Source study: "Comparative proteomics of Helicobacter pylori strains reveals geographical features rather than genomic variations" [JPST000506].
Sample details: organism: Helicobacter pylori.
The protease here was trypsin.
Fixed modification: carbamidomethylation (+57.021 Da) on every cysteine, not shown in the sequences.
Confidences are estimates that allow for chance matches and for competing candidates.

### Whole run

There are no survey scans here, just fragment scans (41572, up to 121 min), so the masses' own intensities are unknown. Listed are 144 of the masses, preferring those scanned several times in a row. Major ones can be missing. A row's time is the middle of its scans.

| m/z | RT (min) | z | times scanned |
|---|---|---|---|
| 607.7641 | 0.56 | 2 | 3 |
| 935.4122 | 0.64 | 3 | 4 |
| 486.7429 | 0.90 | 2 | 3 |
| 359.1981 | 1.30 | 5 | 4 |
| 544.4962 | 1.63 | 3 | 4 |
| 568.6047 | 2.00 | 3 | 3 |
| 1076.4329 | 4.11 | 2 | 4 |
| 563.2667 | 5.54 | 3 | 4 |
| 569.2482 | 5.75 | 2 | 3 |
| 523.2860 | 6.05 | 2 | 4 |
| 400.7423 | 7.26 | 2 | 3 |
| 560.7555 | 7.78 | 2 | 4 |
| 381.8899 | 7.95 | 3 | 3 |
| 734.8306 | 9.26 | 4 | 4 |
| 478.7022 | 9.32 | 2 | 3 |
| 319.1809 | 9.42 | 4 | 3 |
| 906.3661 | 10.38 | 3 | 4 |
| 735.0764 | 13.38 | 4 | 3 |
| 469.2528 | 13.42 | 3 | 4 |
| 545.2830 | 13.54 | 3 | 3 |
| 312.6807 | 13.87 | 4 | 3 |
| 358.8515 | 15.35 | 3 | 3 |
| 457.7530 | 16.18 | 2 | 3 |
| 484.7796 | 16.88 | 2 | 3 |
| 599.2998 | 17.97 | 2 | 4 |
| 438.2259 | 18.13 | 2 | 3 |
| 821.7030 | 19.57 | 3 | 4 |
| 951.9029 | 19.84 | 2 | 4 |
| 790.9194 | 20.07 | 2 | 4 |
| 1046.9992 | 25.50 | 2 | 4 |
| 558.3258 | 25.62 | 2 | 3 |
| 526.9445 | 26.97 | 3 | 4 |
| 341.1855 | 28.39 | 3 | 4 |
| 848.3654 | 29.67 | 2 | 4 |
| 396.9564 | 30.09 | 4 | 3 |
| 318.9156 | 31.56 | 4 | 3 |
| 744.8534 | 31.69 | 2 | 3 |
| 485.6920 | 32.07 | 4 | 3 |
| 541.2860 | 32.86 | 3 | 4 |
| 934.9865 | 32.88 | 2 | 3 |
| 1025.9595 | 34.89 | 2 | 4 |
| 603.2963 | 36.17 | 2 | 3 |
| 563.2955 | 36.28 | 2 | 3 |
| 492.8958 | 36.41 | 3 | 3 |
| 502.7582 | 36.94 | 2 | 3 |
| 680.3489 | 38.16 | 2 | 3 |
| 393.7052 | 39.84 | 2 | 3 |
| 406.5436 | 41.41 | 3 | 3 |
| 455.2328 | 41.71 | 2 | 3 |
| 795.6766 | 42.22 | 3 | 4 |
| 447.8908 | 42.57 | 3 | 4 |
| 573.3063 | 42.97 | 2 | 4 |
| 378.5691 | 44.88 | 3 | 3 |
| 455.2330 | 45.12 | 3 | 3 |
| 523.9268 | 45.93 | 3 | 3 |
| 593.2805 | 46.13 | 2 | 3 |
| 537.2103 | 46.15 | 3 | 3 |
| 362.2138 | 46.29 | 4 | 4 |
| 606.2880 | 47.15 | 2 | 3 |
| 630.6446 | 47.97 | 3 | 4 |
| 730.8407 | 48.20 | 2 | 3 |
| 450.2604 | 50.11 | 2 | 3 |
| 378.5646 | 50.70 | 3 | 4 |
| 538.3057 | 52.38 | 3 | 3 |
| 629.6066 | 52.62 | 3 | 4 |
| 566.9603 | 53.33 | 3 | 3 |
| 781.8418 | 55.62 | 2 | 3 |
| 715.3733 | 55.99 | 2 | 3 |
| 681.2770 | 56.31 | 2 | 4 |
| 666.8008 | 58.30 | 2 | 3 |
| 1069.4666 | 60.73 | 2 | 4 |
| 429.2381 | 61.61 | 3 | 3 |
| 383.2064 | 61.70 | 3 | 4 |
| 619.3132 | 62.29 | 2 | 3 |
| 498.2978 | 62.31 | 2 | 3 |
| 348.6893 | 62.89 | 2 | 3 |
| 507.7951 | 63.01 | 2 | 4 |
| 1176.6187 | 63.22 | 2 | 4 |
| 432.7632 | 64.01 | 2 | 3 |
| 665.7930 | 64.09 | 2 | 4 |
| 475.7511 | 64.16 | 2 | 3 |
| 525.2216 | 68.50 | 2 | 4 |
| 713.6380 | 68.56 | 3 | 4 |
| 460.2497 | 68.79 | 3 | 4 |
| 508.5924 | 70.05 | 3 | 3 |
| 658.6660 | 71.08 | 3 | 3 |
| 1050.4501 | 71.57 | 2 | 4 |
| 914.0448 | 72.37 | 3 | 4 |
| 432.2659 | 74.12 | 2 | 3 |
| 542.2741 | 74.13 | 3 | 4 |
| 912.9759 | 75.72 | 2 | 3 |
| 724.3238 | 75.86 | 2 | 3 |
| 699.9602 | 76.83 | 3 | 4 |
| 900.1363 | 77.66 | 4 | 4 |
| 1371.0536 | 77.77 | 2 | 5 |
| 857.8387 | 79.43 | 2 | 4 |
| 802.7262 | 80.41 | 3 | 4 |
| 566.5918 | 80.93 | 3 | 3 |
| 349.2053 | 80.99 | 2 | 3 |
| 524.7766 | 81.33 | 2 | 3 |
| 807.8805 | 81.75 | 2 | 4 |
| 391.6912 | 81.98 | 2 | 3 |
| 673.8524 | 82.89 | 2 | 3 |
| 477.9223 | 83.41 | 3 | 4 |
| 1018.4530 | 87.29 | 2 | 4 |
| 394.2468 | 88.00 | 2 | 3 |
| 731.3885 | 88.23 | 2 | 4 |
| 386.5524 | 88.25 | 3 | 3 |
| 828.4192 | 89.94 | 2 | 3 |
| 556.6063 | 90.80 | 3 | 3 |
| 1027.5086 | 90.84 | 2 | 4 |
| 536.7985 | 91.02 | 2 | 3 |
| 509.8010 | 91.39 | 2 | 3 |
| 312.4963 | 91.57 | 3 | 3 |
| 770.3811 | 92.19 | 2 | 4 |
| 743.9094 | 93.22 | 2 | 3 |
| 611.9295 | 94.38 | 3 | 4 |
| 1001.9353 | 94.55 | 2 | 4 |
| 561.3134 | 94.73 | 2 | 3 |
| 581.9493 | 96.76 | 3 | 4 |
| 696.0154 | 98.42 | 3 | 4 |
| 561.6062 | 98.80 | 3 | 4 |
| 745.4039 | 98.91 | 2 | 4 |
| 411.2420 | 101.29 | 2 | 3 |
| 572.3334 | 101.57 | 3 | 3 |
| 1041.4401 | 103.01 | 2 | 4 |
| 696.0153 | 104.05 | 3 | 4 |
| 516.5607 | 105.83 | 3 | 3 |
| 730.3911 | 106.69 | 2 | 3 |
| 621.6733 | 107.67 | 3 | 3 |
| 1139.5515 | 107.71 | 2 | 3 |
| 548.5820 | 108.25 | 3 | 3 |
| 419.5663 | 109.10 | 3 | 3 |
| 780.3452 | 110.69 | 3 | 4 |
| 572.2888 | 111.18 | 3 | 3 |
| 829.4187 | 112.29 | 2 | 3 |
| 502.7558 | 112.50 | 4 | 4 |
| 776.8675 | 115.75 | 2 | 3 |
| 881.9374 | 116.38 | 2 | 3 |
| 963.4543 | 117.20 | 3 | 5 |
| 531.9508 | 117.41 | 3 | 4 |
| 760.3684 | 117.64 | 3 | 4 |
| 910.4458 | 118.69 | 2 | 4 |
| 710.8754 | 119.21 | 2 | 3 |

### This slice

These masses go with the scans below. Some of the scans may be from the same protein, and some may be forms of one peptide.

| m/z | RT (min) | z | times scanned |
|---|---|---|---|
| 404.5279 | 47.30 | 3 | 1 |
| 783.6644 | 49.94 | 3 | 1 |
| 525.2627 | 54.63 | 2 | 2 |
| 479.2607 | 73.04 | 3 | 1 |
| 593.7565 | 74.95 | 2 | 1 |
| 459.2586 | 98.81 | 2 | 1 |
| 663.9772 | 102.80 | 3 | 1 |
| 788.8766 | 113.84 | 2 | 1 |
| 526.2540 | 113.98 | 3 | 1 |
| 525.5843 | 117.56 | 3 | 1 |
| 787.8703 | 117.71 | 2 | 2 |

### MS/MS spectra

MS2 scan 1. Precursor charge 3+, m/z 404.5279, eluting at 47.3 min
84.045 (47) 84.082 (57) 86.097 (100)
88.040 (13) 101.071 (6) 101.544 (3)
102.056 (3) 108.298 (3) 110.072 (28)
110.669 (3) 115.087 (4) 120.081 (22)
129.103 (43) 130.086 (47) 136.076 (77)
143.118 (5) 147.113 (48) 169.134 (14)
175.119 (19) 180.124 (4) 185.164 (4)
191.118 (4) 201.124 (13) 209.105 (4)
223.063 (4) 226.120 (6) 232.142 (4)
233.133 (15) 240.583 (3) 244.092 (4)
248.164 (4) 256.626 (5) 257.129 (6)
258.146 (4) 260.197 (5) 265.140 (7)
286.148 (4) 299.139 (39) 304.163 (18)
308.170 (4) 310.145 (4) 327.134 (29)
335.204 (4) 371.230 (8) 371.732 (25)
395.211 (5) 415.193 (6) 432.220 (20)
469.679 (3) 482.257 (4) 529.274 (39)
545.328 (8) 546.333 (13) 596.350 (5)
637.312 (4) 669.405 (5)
Ions assigned:
175.12	y1
304.16	y2
432.22	y3
529.27	y4
265.14	y4^2
327.13	b2
286.15	y2-18
415.19	y3-17
256.63	y4-17^2
299.14	a2
226.12	int. PQ
244.09	int. QD
84.05	immonium E-18
86.10	immonium L/I
88.04	immonium D
101.07	immonium Q
102.06	immonium E
136.08	immonium Y
Best candidate: YYLQDPQER
Chance of being right: 0.98
Could also be: -
Protein: Uncharacterized protein (BB451_07190, A0AB73RHY1)

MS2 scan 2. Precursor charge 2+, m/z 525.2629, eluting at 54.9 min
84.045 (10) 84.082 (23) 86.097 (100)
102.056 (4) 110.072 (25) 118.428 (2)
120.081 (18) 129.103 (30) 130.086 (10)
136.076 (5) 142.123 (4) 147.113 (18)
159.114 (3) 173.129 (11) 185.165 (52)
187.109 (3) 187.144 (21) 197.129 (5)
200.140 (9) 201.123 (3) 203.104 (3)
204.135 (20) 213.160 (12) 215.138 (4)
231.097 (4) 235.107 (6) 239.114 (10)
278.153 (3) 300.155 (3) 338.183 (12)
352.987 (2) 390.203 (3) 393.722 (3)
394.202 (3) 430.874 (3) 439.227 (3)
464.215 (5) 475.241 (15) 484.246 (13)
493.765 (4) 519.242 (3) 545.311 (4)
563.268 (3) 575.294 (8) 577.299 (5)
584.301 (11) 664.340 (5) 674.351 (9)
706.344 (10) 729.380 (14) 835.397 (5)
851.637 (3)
Ions assigned:
147.11	y1
278.15	y2
464.22	y4
577.30	y5
706.34	y6
835.40	y7
215.14	b2
129.10	y1-18
130.09	y1-17
197.13	b2-18
187.14	a2
300.16	int. LDA
84.05	immonium E-18
84.08	immonium K-17
86.10	immonium L/I
102.06	immonium E
Best candidate: ITEELDAMK
Chance of being right: 0.99
Could also be: -
Protein: ABC transporter permease (HK440_00315, A0AAE7AQY8)

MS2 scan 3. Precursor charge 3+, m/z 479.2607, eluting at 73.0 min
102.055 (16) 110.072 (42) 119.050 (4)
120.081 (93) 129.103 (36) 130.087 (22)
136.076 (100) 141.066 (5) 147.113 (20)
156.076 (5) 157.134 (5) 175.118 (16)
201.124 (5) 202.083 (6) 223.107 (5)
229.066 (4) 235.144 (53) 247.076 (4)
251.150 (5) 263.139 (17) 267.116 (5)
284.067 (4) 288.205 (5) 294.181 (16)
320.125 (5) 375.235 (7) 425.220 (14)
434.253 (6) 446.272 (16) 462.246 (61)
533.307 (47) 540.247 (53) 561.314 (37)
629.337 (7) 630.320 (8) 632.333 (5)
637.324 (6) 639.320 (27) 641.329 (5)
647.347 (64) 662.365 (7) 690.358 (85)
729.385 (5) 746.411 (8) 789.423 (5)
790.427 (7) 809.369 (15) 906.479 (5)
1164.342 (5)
Ions assigned:
175.12	y1
288.21	y2
375.24	y3
446.27	y4
533.31	y5
647.35	y6
746.41	y7
462.25	b4
561.31	b5
690.36	b6
789.42	b7
629.34	y6-18
630.32	y6-17
729.39	y7-17
434.25	a4
662.37	a6
201.12	int. SL
202.08	int. NS
102.06	immonium E
120.08	immonium F
Best candidate: RASFVEVNSASLR
Chance of being right: 0.99
Could also be: -
Protein: a variant or close relative of Alanine racemase (alr, O25595)

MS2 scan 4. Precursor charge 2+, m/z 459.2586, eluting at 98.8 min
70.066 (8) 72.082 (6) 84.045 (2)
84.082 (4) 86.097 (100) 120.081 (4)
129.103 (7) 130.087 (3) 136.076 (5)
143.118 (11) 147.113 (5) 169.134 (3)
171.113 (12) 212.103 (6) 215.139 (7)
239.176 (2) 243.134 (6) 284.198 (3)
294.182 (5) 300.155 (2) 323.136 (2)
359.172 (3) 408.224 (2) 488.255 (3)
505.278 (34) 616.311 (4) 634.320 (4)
Ions assigned:
147.11	y1
294.18	y2
408.22	y3
505.28	y4
634.32	y5
171.11	b2
284.20	b3
129.10	y1-18
130.09	y1-17
488.26	y4-17
616.31	y5-18
143.12	a2
212.10	int. PN
215.14	int. LE-28
243.13	int. LE
300.16	int. GLE
359.17	int. PNF
70.07	immonium P
84.05	immonium E-18
84.08	immonium K-17
86.10	immonium L/I
120.08	immonium F
Best candidate: LGLEPNFK
Chance of being right: 0.99
Could also be: -
Protein: Alanine racemase (alr, O25595)

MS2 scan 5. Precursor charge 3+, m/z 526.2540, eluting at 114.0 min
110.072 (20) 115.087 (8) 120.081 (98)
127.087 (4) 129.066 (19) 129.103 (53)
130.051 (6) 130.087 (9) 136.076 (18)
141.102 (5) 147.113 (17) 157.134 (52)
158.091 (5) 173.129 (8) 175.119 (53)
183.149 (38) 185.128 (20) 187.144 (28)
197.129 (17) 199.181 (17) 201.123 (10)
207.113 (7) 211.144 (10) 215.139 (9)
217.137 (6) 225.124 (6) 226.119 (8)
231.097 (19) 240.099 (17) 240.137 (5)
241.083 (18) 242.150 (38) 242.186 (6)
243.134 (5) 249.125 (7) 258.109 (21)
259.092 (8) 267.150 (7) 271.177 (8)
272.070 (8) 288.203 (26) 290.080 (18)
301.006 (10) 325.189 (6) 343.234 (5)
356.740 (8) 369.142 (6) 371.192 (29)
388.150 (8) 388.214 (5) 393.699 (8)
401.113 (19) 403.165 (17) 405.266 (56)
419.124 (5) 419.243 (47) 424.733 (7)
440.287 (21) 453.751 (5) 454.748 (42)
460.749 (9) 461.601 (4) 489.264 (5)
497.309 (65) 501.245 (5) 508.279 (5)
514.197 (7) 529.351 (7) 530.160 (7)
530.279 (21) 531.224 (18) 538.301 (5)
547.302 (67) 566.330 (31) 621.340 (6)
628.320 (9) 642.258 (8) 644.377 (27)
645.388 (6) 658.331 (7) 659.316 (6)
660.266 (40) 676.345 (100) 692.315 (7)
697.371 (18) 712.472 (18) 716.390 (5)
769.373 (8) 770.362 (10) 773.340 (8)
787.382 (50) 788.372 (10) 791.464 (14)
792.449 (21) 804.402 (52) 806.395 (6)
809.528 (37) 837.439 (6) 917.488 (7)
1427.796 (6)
Ions assigned:
175.12	y1
288.20	y2
419.24	y3
547.30	y4
676.35	y5
804.40	y6
917.49	y7
242.15	b2
371.19	b3
531.22	b4
660.27	b5
158.09	y1-17
271.18	y2-17
530.28	y4-17
658.33	y5-18
659.32	y5-17
787.38	y6-17
393.70	y6-18^2
225.12	b2-17
514.20	b4-17
642.26	b5-18
401.11	int. ECE-18
403.17	int. CEL
419.12	int. ECE
Best candidate: IQECELQEQMIR
Chance of being right: 0.99
Could also be: -
Protein: PZ11b (RGC63_01985, A0AAW9KMQ7)
Likely also present: EEFFGPPVK [z=2] - y1 147.11, b2 259.09, y3 343.23, y4 440.29, y5 497.31, y6 644.38

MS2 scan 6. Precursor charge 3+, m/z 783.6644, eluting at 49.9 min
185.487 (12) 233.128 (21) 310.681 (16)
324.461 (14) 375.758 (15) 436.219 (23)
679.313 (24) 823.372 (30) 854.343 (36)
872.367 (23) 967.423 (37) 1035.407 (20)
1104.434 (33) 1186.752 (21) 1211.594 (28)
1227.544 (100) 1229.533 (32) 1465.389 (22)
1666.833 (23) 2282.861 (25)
Ions assigned:
436.22	y4
679.31	y6
823.37	y8
967.42	y10
1227.54	y12
1035.41	b11
854.34	b10-18
1104.43	b12-18
Best candidate: HGSGSGQSSSYSPYGSGSGWSSSR
Chance of being right: 0.90
Could also be: -
Protein: Hornerin (HRNR, Q86YZ3, Homo sapiens), a common contaminant

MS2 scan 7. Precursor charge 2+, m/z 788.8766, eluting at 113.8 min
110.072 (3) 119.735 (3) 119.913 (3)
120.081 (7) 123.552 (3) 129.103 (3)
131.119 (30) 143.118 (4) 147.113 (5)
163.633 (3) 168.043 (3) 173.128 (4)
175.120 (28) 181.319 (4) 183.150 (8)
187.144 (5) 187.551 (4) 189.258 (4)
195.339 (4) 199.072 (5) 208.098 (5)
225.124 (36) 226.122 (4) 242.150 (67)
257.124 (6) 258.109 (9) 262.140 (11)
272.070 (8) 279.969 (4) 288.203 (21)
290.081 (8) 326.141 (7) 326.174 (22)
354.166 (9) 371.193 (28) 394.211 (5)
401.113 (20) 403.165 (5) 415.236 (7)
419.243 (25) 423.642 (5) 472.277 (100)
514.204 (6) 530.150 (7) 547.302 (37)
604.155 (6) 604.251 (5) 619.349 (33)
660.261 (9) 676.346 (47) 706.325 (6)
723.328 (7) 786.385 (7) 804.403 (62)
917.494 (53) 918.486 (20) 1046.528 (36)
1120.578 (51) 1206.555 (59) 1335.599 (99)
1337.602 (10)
The same neutral mass as scan 5, at another charge and at about the same time. Recurring here: that scan's b5, y1, y2, y3, y4, y5, y6 and y7.
Ions assigned:
175.12	y1
288.20	y2
419.24	y3
547.30	y4
676.35	y5
804.40	y6
917.49	y7
1046.53	y8
1206.56	y9
1335.60	y10
242.15	b2
371.19	b3
660.26	b5
786.39	y6-18
723.33	y11-18^2
225.12	b2-17
354.17	b3-17
514.20	b4-17
258.11	int. QE
272.07	int. EC-18
290.08	int. EC
403.17	int. CEL
Best candidate: IQECELQEQMIR
Chance of being right: 0.99
Could also be: -
Protein: PZ11b (RGC63_01985, A0AAW9KMQ7)

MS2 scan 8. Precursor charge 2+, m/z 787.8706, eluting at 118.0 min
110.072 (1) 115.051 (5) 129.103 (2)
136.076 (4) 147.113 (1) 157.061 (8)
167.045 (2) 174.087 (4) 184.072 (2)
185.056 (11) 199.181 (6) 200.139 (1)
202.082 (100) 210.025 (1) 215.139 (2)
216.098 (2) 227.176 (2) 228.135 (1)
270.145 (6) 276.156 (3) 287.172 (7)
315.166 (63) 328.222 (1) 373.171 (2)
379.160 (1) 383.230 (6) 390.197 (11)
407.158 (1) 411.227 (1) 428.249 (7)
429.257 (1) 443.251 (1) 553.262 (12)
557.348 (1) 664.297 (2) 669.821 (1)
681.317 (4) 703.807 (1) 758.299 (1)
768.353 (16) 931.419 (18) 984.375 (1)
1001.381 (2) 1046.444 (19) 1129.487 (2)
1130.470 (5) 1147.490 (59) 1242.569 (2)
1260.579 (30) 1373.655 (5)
Ions assigned:
147.11	y1
276.16	y2
390.20	y3
553.26	y4
681.32	y5
768.35	y6
931.42	y7
1046.44	y8
1147.49	y9
1260.58	y10
1373.66	y11
202.08	b2
315.17	b3
428.25	b4
129.10	y1-18
373.17	y3-17
664.30	y5-17
1129.49	y9-18
1130.47	y9-17
1242.57	y10-18
184.07	b2-18
185.06	b2-17
411.23	b4-17
174.09	a2
287.17	a3
199.18	int. II-28
200.14	int. NI-28
215.14	int. IT
216.10	int. SQ
227.18	int. II
228.14	int. NI
328.22	int. IIT
379.16	int. YSQ
407.16	int. YNE
443.25	int. IITD
136.08	immonium Y
Best candidate: SNIITDYSQYNEK
Chance of being right: 0.99
Could also be: -
Protein: PZ11b (RGC63_01985, A0AAW9KMQ7)

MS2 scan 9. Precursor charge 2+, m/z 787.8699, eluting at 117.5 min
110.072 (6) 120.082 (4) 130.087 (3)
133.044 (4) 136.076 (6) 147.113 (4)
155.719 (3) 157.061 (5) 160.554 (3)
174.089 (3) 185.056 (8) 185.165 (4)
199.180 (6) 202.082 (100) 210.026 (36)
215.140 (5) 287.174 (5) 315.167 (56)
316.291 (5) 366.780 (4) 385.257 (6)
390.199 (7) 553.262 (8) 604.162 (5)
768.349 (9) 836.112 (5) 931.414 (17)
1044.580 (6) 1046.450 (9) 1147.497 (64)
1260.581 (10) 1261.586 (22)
Same precursor as scan 8. The peaks in common include scan 8's y1, y3, y4, y6, y7, y8, y9 and y10.
Ions assigned:
147.11	y1
390.20	y3
553.26	y4
768.35	y6
931.41	y7
1046.45	y8
1147.50	y9
1260.58	y10
202.08	b2
315.17	b3
130.09	y1-17
185.06	b2-17
174.09	a2
287.17	a3
215.14	int. IT
136.08	immonium Y
Best candidate: SNIITDYSQYNEK
Chance of being right: 0.99
Could also be: -
Protein: PZ11b (RGC63_01985, A0AAW9KMQ7)

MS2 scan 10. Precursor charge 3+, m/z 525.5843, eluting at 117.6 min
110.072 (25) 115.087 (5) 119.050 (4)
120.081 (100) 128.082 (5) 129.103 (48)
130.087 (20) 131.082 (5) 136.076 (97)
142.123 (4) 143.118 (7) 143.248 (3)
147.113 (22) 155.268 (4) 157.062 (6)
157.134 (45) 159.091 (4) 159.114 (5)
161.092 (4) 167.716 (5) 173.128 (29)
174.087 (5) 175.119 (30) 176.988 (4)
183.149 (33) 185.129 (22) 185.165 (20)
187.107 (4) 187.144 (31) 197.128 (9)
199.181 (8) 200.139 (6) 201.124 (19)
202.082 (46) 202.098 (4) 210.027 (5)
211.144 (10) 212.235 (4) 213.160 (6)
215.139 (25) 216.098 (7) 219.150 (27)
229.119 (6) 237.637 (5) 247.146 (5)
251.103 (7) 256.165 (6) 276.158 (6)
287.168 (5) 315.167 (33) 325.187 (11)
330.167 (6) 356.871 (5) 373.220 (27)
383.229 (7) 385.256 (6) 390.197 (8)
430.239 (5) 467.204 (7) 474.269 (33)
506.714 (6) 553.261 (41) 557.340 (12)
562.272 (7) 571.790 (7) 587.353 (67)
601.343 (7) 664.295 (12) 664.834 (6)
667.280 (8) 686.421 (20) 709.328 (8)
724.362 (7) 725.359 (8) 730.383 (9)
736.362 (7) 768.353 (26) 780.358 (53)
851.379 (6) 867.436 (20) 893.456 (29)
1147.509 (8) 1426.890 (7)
Same neutral mass as scan 8, in a different charge state and at about the same time. Shared peaks include scan 8's b2, b3, y1, y2, y3, y4 and y6.
Ions assigned:
147.11	y1
276.16	y2
390.20	y3
553.26	y4
768.35	y6
202.08	b2
315.17	b3
129.10	y1-18
130.09	y1-17
664.30	y5-17
174.09	a2
287.17	a3
330.17	int. ITD
136.08	immonium Y
Best candidate: SNIITDYSQYNEK
Chance of being right: 0.99
Could also be: -
Protein: PZ11b (RGC63_01985, A0AAW9KMQ7)

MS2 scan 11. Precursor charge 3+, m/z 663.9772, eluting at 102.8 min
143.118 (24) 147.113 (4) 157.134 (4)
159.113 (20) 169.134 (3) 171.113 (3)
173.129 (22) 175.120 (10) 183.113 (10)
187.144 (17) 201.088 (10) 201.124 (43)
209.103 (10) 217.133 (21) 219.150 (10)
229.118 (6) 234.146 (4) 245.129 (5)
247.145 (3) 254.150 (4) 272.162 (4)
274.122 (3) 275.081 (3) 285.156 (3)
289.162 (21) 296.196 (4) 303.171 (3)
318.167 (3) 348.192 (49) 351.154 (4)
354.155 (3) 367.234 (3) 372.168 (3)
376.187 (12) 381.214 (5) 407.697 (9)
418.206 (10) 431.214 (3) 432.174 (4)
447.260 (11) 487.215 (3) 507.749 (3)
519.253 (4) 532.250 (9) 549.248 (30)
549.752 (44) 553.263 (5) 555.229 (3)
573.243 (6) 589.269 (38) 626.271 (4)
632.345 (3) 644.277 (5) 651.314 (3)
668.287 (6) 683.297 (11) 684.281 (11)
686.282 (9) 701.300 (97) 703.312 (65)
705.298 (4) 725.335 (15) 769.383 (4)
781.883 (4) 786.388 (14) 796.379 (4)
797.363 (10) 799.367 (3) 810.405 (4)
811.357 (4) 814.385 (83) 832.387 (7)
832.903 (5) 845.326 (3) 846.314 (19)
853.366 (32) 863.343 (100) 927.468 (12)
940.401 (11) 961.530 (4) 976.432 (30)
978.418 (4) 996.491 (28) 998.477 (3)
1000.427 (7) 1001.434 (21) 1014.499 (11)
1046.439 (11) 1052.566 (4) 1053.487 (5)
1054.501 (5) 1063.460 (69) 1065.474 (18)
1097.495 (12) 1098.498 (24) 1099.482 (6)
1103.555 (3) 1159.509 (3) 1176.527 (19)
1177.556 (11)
Ions assigned:
175.12	y1
289.16	y2
418.21	y3
532.25	y4
589.27	y5
703.31	y6
863.34	y7
432.17	y7^2
976.43	y8
1063.46	y9
209.10	b2
372.17	b3
573.24	b5
644.28	b6
701.30	b7
351.15	b7^2
814.39	b8
407.70	b8^2
927.47	b9
1014.50	b10
507.75	b10^2
686.28	y6-17
845.33	y7-18
846.31	y7-17
1046.44	y9-17
1159.51	y10-17
354.16	b3-18
555.23	b5-18
626.27	b6-18
683.30	b7-18
684.28	b7-17
796.38	b8-18
797.36	b8-17
996.49	b10-18
786.39	a8
143.12	int. GI-28
171.11	int. GI
173.13	int. LS-28
183.11	int. LS-18
201.12	int. LS
274.12	int. LC
275.08	int. CN
Best candidate: HAYNSAGILSLCNGNENR
Chance of being right: 0.99
Could also be: -
Protein: Alanine racemase (alr, O25595)
Likely also present: EVPFGQDGDFSK [z=2] - y1 147.11, b2 229.12, y2 234.15, y3 381.21, y5 553.26, y6 668.29, y8 853.37, y10 1097.50

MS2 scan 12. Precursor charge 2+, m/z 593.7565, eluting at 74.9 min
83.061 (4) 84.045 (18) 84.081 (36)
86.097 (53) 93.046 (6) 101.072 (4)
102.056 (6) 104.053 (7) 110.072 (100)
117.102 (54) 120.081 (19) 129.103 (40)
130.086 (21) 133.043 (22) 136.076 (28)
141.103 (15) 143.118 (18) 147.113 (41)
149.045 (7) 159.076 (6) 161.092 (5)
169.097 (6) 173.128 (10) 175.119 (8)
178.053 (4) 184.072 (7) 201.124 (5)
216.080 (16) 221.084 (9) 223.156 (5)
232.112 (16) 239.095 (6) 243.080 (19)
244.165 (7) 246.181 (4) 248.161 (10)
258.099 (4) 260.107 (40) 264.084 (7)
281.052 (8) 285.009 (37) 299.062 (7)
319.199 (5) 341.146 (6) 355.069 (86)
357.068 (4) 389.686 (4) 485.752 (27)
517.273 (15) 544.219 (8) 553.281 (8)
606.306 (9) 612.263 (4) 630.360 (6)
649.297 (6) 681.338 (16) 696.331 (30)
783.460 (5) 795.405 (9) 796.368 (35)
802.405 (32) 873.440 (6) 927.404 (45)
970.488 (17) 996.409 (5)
Ions assigned:
147.11	y1
246.18	y2
553.28	y4
681.34	y5
796.37	y6
927.40	y7
544.22	y8^2
260.11	b2
129.10	y1-18
130.09	y1-17
389.69	y6-18^2
232.11	a2
84.05	immonium Q-17
84.08	immonium K-17
101.07	immonium Q
104.05	immonium M
120.08	immonium F
133.04	immonium C(cam)
Best candidate: VCMDQCFVK
Chance of being right: 0.99
Could also be: -
Protein: Alanine racemase (alr, O25595)

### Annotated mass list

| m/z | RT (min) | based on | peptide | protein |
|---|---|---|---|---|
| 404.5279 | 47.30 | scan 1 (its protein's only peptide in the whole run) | YYLQDPQER | Uncharacterized protein (A0AB73RHY1) (rests on one peptide) |
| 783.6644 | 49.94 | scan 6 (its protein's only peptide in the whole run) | HGSGSGQSSSYSPYGSGSGWSSSR | HRNR of Homo sapiens, a contaminant (rests on one peptide) |
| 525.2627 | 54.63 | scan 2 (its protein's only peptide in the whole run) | ITEELDAMK | ABC transporter permease (A0AAE7AQY8) (rests on one peptide) |
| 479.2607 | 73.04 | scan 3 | RASFVEVNSASLR | a variant or close relative of alr |
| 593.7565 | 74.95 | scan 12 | VCMDQCFVK | alr |
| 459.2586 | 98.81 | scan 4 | LGLEPNFK | alr |
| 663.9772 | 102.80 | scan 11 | HAYNSAGILSLCNGNENR | alr |
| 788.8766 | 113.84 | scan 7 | IQECELQEQMIR | PZ11b (A0AAW9KMQ7) |
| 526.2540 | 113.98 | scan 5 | IQECELQEQMIR | PZ11b (A0AAW9KMQ7) |
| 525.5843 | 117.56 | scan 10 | SNIITDYSQYNEK | PZ11b (A0AAW9KMQ7) |
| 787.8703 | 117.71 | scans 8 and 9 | SNIITDYSQYNEK | PZ11b (A0AAW9KMQ7) |

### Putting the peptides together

- Scans 3, 4, 11 and 12: 4 peptides of Alanine racemase (alr, O25595) or of its close relatives.
- Scans 5, 7, 8, 9 and 10: 2 peptides of PZ11b (RGC63_01985, A0AAW9KMQ7). These scans cover residues 2-14 and 41-52 of its 104 residues.